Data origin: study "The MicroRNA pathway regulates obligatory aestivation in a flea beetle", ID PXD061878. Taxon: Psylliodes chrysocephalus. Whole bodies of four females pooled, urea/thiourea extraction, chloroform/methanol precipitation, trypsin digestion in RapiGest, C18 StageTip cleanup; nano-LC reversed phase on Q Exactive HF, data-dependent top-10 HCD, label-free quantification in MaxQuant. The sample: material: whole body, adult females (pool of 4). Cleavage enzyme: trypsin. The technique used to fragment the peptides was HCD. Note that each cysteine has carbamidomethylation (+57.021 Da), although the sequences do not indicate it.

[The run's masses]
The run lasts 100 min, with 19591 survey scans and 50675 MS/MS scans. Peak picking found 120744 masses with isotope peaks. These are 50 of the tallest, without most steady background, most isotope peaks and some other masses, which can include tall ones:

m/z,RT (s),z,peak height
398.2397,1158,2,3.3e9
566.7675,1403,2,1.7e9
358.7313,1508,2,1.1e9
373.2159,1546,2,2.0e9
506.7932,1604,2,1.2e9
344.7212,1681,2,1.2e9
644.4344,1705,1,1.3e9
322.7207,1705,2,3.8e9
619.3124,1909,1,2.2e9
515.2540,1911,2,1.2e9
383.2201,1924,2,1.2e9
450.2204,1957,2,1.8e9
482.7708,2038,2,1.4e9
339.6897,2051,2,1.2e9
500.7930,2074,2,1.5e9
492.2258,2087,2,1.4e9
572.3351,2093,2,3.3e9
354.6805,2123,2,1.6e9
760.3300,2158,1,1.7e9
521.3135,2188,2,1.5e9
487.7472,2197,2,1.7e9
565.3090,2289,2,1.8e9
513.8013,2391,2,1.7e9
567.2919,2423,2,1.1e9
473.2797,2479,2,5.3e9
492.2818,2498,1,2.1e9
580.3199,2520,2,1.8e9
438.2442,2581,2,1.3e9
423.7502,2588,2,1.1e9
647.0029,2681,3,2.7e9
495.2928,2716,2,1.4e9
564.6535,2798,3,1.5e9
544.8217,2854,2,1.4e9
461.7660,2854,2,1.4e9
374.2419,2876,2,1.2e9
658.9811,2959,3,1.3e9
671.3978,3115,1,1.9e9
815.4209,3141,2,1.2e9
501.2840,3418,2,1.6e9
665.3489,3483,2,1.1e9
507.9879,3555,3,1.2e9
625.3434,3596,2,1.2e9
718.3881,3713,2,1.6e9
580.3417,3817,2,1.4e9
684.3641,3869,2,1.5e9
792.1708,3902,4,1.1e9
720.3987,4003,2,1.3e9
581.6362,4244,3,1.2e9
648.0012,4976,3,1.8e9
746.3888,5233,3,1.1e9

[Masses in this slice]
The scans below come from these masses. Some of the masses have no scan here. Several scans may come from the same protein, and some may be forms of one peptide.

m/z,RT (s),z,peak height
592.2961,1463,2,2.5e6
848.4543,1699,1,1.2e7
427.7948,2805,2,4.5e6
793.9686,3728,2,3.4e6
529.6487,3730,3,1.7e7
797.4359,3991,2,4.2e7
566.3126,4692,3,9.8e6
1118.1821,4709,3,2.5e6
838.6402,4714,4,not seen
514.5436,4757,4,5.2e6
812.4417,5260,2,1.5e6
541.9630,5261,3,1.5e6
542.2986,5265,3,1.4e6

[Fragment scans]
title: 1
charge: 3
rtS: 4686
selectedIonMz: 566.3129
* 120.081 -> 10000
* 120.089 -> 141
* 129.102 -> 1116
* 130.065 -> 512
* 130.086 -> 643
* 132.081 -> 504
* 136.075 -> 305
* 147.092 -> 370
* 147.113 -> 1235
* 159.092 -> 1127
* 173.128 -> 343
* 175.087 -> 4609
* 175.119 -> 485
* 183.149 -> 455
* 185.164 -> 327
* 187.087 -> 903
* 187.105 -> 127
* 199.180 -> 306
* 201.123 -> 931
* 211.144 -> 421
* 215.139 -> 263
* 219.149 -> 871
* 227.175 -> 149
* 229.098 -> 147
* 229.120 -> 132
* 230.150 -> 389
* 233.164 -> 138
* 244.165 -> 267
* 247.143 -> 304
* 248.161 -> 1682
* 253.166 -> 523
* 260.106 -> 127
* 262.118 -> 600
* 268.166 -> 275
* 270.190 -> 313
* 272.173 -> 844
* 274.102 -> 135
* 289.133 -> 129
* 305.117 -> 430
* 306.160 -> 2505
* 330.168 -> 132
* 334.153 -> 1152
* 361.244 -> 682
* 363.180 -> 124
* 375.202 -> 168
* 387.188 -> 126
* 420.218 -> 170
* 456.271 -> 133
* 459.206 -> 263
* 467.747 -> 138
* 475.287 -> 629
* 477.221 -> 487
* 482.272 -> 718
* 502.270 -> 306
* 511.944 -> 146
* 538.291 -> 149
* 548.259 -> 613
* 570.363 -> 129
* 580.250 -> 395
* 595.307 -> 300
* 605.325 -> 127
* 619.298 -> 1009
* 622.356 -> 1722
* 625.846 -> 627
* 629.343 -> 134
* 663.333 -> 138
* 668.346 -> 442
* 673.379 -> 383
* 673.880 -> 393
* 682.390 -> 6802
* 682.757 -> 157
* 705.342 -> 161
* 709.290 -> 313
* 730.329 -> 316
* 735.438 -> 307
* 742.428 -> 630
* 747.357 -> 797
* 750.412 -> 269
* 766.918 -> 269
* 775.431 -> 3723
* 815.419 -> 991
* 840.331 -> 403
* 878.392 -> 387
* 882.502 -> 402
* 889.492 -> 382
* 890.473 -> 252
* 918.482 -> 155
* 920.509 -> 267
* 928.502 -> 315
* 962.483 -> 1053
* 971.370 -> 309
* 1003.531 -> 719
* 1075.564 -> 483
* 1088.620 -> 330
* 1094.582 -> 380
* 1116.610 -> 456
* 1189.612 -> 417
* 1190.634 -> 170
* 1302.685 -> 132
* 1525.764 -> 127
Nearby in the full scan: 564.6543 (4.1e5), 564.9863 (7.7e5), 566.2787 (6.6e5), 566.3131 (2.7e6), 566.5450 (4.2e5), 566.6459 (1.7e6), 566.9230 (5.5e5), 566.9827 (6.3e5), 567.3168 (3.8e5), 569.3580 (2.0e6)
Candidates, best first:
1) FWLRPDFIFNLTK | 99%
Protein: Cytochrome P450 (PSYICH_LOCUS4892, A0A9P0CI13)
Assigned peaks: Imm-F (120.081) | y1-H2O (129.102) | y1-NH3 (130.086) | y1 (147.113) | Imm-W (159.092) | internal LT (215.139) | y2-H2O (230.150) | y2 (248.161) | internal FN (262.118) | internal LR (270.190) | a2 (306.160) | b2 (334.153) | y3 (361.244) | internal IFN (375.202) | internal WLR (456.271) | y4 (475.287) | internal LRPD (482.272) | b8 2+ (538.291) | y5-NH3 (605.325) | y5 (622.356) | y10 2+ (625.846) | y11-H2O 2+ (673.379) | y11-NH3 2+ (673.880) | y11 2+ (682.390) | y6 (735.438) | y12 2+ (775.431) | b6 (815.419) | y7 (882.502) | b7 (962.483) | b8 (1075.564) | y9 (1094.582)

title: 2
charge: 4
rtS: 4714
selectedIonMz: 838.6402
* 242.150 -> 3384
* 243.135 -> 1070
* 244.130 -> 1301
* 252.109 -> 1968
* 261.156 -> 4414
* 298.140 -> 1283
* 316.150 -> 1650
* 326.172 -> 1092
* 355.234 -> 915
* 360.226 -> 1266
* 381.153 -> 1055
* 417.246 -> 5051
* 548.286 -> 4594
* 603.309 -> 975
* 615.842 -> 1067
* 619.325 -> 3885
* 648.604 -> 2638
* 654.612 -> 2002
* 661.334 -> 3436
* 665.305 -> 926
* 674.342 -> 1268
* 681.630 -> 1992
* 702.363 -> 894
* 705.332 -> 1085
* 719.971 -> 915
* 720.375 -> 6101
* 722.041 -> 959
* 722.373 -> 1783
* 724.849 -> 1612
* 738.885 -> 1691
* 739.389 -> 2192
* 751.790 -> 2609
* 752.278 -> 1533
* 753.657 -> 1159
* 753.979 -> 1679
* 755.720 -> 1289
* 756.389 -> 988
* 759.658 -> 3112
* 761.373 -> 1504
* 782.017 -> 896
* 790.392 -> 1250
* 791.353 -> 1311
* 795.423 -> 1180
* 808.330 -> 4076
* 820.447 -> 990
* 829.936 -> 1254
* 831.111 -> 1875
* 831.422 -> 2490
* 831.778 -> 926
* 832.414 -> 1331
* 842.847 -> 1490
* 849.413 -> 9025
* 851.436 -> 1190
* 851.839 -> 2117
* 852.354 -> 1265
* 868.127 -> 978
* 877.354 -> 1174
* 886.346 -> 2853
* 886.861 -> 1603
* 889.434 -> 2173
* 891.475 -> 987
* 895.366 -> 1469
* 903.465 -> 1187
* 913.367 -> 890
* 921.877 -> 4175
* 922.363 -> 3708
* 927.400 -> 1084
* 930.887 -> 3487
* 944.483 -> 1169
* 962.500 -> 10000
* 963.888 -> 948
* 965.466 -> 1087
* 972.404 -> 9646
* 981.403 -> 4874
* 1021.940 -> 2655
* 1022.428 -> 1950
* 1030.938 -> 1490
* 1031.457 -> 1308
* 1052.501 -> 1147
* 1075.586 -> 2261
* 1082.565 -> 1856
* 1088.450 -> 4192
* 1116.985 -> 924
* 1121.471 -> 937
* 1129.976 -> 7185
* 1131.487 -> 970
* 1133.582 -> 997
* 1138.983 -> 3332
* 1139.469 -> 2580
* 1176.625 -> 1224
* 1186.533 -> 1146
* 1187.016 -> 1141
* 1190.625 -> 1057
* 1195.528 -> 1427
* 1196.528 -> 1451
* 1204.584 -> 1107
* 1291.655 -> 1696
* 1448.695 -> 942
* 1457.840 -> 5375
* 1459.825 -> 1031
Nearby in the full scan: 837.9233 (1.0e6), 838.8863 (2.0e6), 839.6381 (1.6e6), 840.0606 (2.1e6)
Candidates, best first:
1) NHEGNIFDCHDYLSSATVDTLLETAMGVNK | 99%
Protein: Cytochrome P450 (PSYICH_LOCUS4892, A0A9P0CI13)
Assigned peaks: internal LE (243.135) | y2-NH3 (244.130) | b2 (252.109) | y2 (261.156) | internal TVD-H2O (298.140) | internal TVD (316.150) | y3 (360.226) | b3 (381.153) | y4 (417.246) | y5 (548.286) | y6 (619.325) | b17 3+ (654.612) | b6 (665.305) | y7-H2O (702.363) | y7 (720.375) | b12 2+ (751.790) | y21 3+ (755.720) | b20 3+ (759.658) | b13 2+ (808.330) | b14-H2O 2+ (842.847) | y8 (849.413) | b14 2+ (851.839) | b15-NH3 2+ (886.861) | b15 2+ (895.366) | b16-H2O 2+ (921.877) | b16-NH3 2+ (922.363) | b8 (927.400) | b16 2+ (930.887) | y9-H2O (944.483) | y9 (962.500) | b17-H2O 2+ (972.404) | b17 2+ (981.403) | b18-H2O 2+ (1021.940) | b18-NH3 2+ (1022.428) | b18 2+ (1030.938) | y10 (1075.586) | b19 2+ (1088.450) | b20-H2O 2+ (1129.976) | b20 2+ (1138.983) | y11 (1176.625) | b21-H2O 2+ (1186.533) | b21-NH3 2+ (1187.016) | b21 2+ (1195.528) | y12 (1291.655) | y26-H2O 2+ (1448.695)

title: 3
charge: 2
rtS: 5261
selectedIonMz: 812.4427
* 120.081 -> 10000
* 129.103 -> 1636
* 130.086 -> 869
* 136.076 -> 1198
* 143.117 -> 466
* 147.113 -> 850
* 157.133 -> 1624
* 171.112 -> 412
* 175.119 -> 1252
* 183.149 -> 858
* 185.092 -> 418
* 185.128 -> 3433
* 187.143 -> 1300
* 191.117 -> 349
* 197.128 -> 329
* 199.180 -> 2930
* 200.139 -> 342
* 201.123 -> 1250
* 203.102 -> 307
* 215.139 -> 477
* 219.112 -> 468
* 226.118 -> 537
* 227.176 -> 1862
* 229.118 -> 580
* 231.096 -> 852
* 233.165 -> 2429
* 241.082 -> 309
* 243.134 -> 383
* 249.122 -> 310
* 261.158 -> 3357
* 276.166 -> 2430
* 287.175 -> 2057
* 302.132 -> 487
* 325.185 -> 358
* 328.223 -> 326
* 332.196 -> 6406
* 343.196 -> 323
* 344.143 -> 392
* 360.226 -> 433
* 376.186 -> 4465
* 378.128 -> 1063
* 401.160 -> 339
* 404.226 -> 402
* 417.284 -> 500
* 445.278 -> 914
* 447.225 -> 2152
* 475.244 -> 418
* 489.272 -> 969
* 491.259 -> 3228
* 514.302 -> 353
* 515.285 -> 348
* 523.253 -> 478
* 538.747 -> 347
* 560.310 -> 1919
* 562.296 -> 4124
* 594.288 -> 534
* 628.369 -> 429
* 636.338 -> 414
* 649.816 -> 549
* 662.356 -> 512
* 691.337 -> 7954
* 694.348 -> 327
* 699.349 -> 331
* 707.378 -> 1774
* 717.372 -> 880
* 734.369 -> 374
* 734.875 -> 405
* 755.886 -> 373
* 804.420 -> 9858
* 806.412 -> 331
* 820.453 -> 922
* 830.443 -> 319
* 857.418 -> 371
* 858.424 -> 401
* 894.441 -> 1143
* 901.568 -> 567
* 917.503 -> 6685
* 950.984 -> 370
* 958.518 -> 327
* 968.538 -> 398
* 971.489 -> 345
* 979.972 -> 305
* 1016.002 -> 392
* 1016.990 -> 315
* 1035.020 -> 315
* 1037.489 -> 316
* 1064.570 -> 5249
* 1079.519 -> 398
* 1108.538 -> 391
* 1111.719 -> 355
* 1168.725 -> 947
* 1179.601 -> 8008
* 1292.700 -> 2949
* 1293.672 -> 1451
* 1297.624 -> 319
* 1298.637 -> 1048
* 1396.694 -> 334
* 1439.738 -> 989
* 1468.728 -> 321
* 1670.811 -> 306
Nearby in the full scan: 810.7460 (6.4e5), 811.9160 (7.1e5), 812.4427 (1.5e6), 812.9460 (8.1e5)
Candidates, best first:
1) LAFLDFLIEASQTR | 99%
Protein: Cytochrome P450 (PSYICH_LOCUS4892, A0A9P0CI13)
Assigned peaks: Imm-F (120.081) | a2 (157.133) | y1 (175.119) | b2 (185.128) | internal AF-CO (191.117) | internal LI-CO (199.180) | internal LD-CO (201.123) | internal IE-CO (215.139) | internal AF (219.112) | internal LI (227.176) | internal LD (229.118) | internal FL-CO (233.165) | internal IE (243.134) | internal FL (261.158) | y2 (276.166) | b3 (332.196) | internal FLD (376.186) | y3 (404.226) | a4 (417.284) | b4 (445.278) | internal AFLD (447.225) | internal LDFL (489.272) | y4 (491.259) | internal FLDF (523.253) | b5 (560.310) | y5 (562.296) | y6 (691.337) | b6 (707.378) | y13 2+ (755.886) | y7 (804.420) | b7 (820.453) | y8 (917.503) | y9 (1064.570) | y10 (1179.601) | y11 (1292.700) | y12 (1439.738)

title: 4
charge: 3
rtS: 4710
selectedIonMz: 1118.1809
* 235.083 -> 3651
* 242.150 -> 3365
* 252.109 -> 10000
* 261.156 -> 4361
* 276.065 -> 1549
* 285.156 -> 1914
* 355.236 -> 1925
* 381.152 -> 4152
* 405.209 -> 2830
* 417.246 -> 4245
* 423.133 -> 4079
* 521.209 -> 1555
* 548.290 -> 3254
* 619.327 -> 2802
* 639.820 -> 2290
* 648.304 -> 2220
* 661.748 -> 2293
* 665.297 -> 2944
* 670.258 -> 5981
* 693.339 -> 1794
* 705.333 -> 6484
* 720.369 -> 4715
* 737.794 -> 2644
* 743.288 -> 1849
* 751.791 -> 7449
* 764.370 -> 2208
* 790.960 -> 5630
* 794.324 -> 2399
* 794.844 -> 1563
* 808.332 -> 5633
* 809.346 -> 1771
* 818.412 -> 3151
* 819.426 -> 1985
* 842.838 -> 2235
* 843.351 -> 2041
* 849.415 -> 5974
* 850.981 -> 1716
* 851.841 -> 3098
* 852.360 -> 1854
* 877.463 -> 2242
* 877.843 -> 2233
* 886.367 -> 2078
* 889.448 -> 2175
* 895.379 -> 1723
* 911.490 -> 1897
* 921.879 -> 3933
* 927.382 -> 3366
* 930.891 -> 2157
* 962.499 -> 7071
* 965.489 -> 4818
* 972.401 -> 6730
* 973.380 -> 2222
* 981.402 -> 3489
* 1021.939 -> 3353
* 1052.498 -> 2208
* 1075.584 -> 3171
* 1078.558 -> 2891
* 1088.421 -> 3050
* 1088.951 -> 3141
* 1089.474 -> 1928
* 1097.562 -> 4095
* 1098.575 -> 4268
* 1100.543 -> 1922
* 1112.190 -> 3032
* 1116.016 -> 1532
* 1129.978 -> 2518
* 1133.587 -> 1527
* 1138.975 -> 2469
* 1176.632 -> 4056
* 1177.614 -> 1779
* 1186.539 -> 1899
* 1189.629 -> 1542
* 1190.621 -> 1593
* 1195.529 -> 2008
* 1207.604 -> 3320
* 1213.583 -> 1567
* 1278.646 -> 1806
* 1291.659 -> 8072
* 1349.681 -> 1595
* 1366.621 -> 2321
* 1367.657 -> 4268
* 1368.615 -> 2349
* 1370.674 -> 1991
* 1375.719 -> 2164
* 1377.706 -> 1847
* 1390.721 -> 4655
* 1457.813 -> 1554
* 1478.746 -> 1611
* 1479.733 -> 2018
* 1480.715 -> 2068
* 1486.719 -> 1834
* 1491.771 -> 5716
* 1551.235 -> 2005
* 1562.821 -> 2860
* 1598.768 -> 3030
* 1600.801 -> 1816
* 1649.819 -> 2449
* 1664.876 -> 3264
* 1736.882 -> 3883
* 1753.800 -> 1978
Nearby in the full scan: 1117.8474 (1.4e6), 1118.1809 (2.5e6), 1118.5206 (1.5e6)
Candidates, best first:
1) NHEGNIFDCHDYLSSATVDTLLETAMGVNK selected as M+1 | 99%
Protein: Cytochrome P450 (PSYICH_LOCUS4892, A0A9P0CI13)
Assigned peaks: b2-NH3 (235.083) | b2 (252.109) | y2 (261.156) | internal DC (276.065) | internal GNI (285.156) | b3 (381.152) | y4 (417.246) | internal FDC (423.133) | y5 (548.290) | y6 (619.327) | b11-NH3 2+ (661.748) | b6 (665.297) | b11 2+ (670.258) | y7 (720.369) | b12-NH3 2+ (743.288) | b12 2+ (751.791) | b13 2+ (808.332) | b14-H2O 2+ (842.838) | b14-NH3 2+ (843.351) | y8 (849.415) | b14 2+ (851.841) | b15-H2O 2+ (886.367) | b15 2+ (895.379) | b16-H2O 2+ (921.879) | b8 (927.382) | b16 2+ (930.891) | y9 (962.499) | b17-H2O 2+ (972.401) | b17 2+ (981.402) | b18-H2O 2+ (1021.939) | y10 (1075.584) | precursor-NH3 3+ (1112.190) | b20-H2O 2+ (1129.978) | b20 2+ (1138.975) | y11 (1176.632) | b21-H2O 2+ (1186.539) | b21 2+ (1195.529) | y12 (1291.659) | y13 (1390.721) | y14 (1491.771) | y15 (1562.821) | y16 (1649.819) | y17 (1736.882)

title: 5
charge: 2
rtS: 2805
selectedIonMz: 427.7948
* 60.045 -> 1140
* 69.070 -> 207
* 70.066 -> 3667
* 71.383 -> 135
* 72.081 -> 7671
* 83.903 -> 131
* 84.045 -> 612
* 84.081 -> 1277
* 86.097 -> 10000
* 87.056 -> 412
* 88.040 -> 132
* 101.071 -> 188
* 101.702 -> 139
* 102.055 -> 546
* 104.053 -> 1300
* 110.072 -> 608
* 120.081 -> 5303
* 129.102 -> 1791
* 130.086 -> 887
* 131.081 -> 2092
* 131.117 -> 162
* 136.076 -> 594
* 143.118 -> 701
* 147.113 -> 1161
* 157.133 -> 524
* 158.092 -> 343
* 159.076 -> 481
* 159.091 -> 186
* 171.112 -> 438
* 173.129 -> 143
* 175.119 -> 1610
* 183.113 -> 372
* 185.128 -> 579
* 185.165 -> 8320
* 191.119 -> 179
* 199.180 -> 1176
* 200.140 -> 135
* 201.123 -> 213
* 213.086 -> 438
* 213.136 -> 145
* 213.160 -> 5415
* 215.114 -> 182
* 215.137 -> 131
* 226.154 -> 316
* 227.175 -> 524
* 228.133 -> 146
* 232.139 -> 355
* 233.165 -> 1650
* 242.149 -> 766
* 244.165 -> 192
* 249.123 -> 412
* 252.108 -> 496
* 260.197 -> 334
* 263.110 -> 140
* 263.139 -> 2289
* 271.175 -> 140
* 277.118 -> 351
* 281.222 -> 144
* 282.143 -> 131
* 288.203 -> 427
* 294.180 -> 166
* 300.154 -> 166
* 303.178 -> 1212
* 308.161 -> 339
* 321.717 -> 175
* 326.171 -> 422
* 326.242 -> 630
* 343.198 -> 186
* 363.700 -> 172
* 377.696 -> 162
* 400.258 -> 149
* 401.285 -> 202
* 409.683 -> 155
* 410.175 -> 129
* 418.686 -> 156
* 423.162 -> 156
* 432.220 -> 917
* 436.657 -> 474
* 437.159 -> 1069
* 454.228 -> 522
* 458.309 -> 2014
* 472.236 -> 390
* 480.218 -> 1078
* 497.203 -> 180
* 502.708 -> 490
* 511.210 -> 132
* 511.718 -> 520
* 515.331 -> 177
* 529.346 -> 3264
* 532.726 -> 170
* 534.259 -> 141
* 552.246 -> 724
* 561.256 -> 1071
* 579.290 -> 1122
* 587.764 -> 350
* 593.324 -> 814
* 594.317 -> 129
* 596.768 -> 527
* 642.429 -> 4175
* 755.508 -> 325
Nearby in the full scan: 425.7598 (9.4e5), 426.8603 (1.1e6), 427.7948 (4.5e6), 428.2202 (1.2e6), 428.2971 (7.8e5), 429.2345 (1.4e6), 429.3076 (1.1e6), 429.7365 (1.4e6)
Candidates, best first:
1) VLLAGIIR | 99%
Protein: Cytochrome P450 (PSYICH_LOCUS4892, A0A9P0CI13)
Assigned peaks: Imm-V (72.081) | Imm-L/I (86.097) | internal GI-CO (143.118) | internal LA-CO (157.133) | y1-NH3 (158.092) | internal GI (171.112) | y1 (175.119) | internal LA (185.128) | a2 (185.165) | internal LL-CO (199.180) | b2 (213.160) | internal LL (227.175) | internal LAG (242.149) | y2-NH3 (271.175) | y2 (288.203) | y6 2+ (321.717) | b3 (326.242) | y3 (401.285) | y4 (458.309) | y5 (529.346) | y6 (642.429) | y7 (755.508)
Likely co-fragmented peptide: ETIQMVFEAGR/3 at m/z 427.55, with y2 (232.139) | y3 (303.178) | y4 (432.220) | b4 (472.236) | y5 (579.290)

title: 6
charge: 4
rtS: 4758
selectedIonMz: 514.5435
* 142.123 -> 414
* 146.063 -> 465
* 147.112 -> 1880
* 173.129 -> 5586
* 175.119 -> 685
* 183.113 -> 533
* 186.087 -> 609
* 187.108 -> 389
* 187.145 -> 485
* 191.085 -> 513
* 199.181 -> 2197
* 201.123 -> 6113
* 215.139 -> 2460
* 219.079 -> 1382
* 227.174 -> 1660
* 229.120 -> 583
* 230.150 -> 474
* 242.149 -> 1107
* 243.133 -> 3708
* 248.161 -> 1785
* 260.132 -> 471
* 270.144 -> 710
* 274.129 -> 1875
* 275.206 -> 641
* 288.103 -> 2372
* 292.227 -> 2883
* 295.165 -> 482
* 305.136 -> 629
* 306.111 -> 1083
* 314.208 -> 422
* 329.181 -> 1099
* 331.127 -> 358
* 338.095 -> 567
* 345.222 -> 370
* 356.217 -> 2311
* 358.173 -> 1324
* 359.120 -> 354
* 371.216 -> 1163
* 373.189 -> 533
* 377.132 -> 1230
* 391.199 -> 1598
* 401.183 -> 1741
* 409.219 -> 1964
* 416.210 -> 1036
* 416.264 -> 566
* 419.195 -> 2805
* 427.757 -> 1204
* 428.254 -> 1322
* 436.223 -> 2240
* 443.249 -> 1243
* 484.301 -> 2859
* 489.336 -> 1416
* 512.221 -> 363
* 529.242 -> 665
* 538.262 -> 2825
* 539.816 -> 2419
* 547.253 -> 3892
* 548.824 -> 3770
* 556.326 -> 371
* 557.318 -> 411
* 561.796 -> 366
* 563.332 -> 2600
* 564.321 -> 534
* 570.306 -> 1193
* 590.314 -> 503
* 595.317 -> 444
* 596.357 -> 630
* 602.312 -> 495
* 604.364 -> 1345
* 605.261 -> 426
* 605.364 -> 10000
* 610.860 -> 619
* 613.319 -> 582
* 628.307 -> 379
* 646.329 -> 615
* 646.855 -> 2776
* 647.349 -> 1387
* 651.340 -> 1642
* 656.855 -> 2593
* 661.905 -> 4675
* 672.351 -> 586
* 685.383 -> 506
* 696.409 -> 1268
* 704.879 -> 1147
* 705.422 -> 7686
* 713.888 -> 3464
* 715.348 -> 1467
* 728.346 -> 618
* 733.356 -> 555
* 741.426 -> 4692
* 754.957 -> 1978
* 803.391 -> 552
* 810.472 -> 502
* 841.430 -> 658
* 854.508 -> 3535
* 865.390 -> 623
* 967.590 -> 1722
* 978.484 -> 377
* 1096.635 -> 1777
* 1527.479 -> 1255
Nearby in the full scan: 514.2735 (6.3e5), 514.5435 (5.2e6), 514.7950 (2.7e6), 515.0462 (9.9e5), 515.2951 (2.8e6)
Candidates, best first:
1) MSSLQVSLLEIIHDLTKK | 99%
Protein: Cytochrome P450 (PSYICH_LOCUS4892, A0A9P0CI13)
Assigned peaks: y1 (147.112) | internal SL-CO (173.129) | internal SL-H2O (183.113) | internal VS (187.108) | internal LT-CO (187.145) | a2 (191.085) | internal LL-CO (199.181) | internal SL (201.123) | internal LT (215.139) | b2 (219.079) | internal LL (227.174) | internal DL (229.120) | internal TK (230.150) | internal LQ (242.149) | internal LE (243.133) | y2 (275.206) | b3-H2O (288.103) | b3 (306.111) | internal SLL (314.208) | internal SLQ (329.181) | internal LLE (356.217) | y6 2+ (371.216) | a4 (391.199) | b4-H2O (401.183) | b4 (419.195) | y7 2+ (427.757) | internal SLLE (443.249) | y8 2+ (484.301) | y4 (489.336) | b5-H2O (529.242) | y9-H2O 2+ (539.816) | b5 (547.253) | y9 2+ (548.824) | y10-H2O 2+ (596.357) | y5 (604.364) | y10 2+ (605.364) | b6-H2O (628.307) | b6 (646.329) | y11 2+ (661.905) | y12-H2O 2+ (696.409) | y12 2+ (705.422) | b7-H2O (715.348) | b7 (733.356) | y6 (741.426) | y13 2+ (754.957) | y14-NH3 2+ (810.472) | y7 (854.508) | y8 (967.590) | y9 (1096.635)

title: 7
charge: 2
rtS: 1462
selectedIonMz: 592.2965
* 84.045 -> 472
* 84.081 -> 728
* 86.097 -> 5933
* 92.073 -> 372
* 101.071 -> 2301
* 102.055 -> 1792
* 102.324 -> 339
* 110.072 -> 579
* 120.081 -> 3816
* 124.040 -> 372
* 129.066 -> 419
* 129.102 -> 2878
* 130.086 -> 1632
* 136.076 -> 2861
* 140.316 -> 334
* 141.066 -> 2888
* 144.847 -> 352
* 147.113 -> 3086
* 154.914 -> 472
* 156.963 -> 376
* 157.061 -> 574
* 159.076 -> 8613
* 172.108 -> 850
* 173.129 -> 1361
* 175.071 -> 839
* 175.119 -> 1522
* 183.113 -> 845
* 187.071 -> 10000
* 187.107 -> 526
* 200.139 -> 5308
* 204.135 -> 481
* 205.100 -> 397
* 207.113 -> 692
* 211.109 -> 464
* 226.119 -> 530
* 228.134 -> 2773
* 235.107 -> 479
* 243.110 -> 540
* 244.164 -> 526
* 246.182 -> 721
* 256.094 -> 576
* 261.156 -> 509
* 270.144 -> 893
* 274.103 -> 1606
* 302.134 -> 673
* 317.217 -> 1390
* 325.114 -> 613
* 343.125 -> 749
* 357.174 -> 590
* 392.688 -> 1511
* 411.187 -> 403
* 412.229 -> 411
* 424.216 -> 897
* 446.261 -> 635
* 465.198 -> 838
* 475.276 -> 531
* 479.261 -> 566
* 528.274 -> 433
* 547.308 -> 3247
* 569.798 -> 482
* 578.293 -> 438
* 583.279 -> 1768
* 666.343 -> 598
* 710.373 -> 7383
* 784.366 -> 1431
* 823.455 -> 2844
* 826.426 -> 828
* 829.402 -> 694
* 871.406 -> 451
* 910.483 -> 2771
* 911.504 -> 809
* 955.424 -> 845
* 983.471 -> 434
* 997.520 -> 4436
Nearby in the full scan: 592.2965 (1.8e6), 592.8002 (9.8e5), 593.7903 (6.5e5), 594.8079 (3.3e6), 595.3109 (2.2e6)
Candidates, best first:
1) GESSLYTEAVK | 99%
Protein: Cytochrome P450 (PSYICH_LOCUS4892, A0A9P0CI13)
Assigned peaks: Imm-E-H2O (84.045) | Imm-K-NH3 (84.081) | Imm-L/I (86.097) | Imm-E (102.055) | y1-H2O (129.102) | y1-NH3 (130.086) | Imm-Y (136.076) | y1 (147.113) | internal SS-H2O (157.061) | a2 (159.076) | internal SS (175.071) | b2 (187.071) | y2 (246.182) | b3-H2O (256.094) | b3 (274.103) | internal TEA (302.134) | y3 (317.217) | b4-H2O (343.125) | y7 2+ (412.229) | y4 (446.261) | internal YTEA (465.198) | y5 (547.308) | y6 (710.373) | y7 (823.455) | y8 (910.483) | y9 (997.520)

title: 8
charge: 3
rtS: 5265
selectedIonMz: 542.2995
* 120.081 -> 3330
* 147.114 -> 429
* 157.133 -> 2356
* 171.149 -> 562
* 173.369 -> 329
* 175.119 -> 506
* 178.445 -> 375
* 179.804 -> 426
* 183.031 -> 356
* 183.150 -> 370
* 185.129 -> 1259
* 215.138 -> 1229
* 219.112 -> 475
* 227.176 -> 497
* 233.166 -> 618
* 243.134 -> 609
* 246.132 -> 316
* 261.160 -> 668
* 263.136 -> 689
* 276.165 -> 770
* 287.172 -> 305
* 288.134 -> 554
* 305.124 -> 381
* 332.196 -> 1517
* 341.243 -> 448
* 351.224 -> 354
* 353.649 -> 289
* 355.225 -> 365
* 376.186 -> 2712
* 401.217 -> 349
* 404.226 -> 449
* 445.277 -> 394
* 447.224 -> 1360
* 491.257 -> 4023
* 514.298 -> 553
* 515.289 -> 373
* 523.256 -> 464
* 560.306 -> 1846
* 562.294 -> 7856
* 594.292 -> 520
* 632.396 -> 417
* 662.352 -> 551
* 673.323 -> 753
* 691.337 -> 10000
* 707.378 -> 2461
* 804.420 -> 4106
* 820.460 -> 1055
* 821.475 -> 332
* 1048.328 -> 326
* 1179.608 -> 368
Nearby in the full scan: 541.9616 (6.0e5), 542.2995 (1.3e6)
Candidates, best first:
1) LAFLDFLIEASQTR selected as M+1 | 99%
Protein: Cytochrome P450 (PSYICH_LOCUS4892, A0A9P0CI13)
Assigned peaks: Imm-F (120.081) | a2 (157.133) | y1 (175.119) | b2 (185.129) | internal IE-CO (215.138) | internal AF (219.112) | internal LI (227.176) | internal FL-CO (233.166) | internal IE (243.134) | y4 2+ (246.132) | internal FL (261.160) | y2 (276.165) | b3 (332.196) | internal FLD (376.186) | y3 (404.226) | b4 (445.277) | internal AFLD (447.224) | y4 (491.257) | internal FLDF (523.256) | b5 (560.306) | y5 (562.294) | y6-H2O (673.323) | y6 (691.337) | b6 (707.378) | y7 (804.420) | b7 (820.460) | y10 (1179.608)

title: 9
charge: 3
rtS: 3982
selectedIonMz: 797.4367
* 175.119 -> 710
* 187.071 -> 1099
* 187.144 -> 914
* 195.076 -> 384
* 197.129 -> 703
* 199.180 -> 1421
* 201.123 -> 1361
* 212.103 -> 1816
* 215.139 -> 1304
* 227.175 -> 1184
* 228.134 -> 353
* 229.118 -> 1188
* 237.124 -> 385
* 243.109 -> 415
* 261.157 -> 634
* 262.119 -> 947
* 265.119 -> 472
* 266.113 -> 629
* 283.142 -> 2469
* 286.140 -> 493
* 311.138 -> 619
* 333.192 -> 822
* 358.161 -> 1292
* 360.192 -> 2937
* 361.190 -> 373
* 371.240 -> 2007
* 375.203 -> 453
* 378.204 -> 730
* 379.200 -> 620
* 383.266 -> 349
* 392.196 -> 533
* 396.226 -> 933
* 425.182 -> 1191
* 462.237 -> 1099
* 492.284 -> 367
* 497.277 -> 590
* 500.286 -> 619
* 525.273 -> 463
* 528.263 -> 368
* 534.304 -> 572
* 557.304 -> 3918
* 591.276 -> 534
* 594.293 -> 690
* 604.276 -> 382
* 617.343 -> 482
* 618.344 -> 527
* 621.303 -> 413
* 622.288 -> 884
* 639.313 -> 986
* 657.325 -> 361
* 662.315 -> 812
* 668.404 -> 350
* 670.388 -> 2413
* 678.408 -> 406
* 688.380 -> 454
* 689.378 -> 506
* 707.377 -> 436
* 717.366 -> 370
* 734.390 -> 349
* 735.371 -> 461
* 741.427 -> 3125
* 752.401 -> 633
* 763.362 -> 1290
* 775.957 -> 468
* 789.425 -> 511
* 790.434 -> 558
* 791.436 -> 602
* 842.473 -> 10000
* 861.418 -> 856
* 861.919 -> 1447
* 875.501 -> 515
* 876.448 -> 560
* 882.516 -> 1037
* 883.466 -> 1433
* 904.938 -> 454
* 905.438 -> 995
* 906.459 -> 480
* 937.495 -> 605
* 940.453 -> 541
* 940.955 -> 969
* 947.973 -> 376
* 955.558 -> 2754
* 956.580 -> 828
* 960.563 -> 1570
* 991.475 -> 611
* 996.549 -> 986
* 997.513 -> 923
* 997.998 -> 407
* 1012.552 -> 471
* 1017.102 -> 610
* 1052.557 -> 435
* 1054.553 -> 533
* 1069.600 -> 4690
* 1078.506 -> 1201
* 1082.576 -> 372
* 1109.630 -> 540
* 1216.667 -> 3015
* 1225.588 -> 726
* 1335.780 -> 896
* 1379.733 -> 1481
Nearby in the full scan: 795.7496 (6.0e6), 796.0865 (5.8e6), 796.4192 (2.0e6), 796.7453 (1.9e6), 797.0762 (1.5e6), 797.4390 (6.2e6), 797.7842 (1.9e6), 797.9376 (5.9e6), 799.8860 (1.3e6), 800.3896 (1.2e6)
Candidates, best first:
1) LIVGIGNAEDAEVILGSNVHLEK | 60%
2) another sequence or form | 40%
Protein: Cytochrome P450 (PSYICH_LOCUS4892, A0A9P0CI13), if the peptide is right
Assigned peaks: a2 (199.180) | b2 (227.175) | b4 (383.266) | precursor-H2O 3+ (791.436) | y8 (883.466) | y18 2+ (947.973) | y9 (996.549) | y21 2+ (1082.576) | y10 (1109.630)

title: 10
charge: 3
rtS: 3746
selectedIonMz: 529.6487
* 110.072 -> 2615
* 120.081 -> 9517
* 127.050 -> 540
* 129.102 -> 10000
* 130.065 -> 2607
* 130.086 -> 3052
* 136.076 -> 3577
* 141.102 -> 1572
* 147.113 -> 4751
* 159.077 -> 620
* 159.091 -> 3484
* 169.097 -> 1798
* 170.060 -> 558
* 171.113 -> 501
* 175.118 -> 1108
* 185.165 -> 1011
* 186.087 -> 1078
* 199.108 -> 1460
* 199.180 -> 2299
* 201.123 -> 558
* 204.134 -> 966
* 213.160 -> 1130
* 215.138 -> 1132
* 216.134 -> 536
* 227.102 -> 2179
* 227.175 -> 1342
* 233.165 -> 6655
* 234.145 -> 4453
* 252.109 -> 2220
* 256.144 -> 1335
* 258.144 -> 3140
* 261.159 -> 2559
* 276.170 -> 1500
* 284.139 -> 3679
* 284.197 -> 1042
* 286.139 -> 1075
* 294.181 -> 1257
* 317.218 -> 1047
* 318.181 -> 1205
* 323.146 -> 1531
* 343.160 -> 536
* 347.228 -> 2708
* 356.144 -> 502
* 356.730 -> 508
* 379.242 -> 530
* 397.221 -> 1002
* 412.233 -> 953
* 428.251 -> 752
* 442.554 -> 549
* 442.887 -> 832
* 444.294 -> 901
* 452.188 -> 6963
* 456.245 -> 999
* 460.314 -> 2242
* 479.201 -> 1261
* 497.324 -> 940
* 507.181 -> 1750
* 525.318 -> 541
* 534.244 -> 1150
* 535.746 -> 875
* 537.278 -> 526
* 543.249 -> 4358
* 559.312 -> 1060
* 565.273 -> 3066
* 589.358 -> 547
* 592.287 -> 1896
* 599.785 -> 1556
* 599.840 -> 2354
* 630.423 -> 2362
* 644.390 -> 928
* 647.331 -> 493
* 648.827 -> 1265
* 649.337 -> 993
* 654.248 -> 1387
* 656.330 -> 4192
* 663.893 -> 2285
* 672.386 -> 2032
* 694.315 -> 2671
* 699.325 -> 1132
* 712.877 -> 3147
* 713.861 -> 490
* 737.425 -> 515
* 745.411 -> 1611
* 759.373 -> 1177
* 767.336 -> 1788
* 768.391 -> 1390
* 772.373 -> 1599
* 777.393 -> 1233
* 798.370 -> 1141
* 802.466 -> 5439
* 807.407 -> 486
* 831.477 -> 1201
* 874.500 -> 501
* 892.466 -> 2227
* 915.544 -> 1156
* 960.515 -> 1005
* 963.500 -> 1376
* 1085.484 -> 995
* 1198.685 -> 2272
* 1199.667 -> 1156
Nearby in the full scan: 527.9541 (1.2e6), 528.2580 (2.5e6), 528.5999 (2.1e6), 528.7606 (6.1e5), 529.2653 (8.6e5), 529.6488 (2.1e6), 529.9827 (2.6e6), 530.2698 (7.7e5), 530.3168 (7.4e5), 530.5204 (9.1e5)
Candidates, best first:
1) LFKPWLGDGLLISK | 99%
Protein: Cytochrome P450 (PSYICH_LOCUS4892, A0A9P0CI13)
Assigned peaks: Imm-F (120.081) | y1-H2O (129.102) | y1-NH3 (130.086) | y1 (147.113) | Imm-W (159.091) | y2-H2O (216.134) | a2 (233.165) | y2 (234.145) | b2 (261.159) | internal GLL (284.197) | internal LGD (286.139) | internal LGDG (343.160) | y3 (347.228) | internal PWL (397.221) | internal KPW (412.233) | y4 (460.314) | internal KPWL (525.318) | y11 2+ (599.840) | y6 (630.423) | a5 (644.390) | y12 2+ (663.893) | b5 (672.386) | y13 2+ (737.425) | y8 (802.466) | y9 (915.544) | y11 (1198.685)

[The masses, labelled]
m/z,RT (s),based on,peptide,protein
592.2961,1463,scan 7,GESSLYTEAVK,Cytochrome P450 (A0A9P0CI13)
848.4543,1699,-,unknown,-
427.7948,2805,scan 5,VLLAGIIR,Cytochrome P450 (A0A9P0CI13)
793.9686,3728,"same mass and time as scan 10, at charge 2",LFKPWLGDGLLISK,Cytochrome P450 (A0A9P0CI13)
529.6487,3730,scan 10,LFKPWLGDGLLISK,Cytochrome P450 (A0A9P0CI13)
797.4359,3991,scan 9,LIVGIGNAEDAEVILGSNVHLEK (uncertain),"Cytochrome P450 (A0A9P0CI13), if the peptide is right"
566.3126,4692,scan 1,FWLRPDFIFNLTK,Cytochrome P450 (A0A9P0CI13)
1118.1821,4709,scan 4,NHEGNIFDCHDYLSSATVDTLLETAMGVNK selected as M+1,Cytochrome P450 (A0A9P0CI13)
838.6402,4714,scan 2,NHEGNIFDCHDYLSSATVDTLLETAMGVNK,Cytochrome P450 (A0A9P0CI13)
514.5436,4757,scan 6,MSSLQVSLLEIIHDLTKK,Cytochrome P450 (A0A9P0CI13)
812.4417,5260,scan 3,LAFLDFLIEASQTR,Cytochrome P450 (A0A9P0CI13)
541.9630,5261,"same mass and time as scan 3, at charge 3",LAFLDFLIEASQTR,Cytochrome P450 (A0A9P0CI13)
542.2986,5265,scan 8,LAFLDFLIEASQTR selected as M+1,Cytochrome P450 (A0A9P0CI13)

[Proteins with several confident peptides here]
- Scans 1, 2, 3, 4, 5, 6, 7, 8 and 10: 7 peptides of Cytochrome P450 (PSYICH_LOCUS4892, A0A9P0CI13). These scans cover residues 128-141, 181-210, 238-268, 284-294, 332-345 and 517-524 of its 559 residues. Scan 9 may belong here too.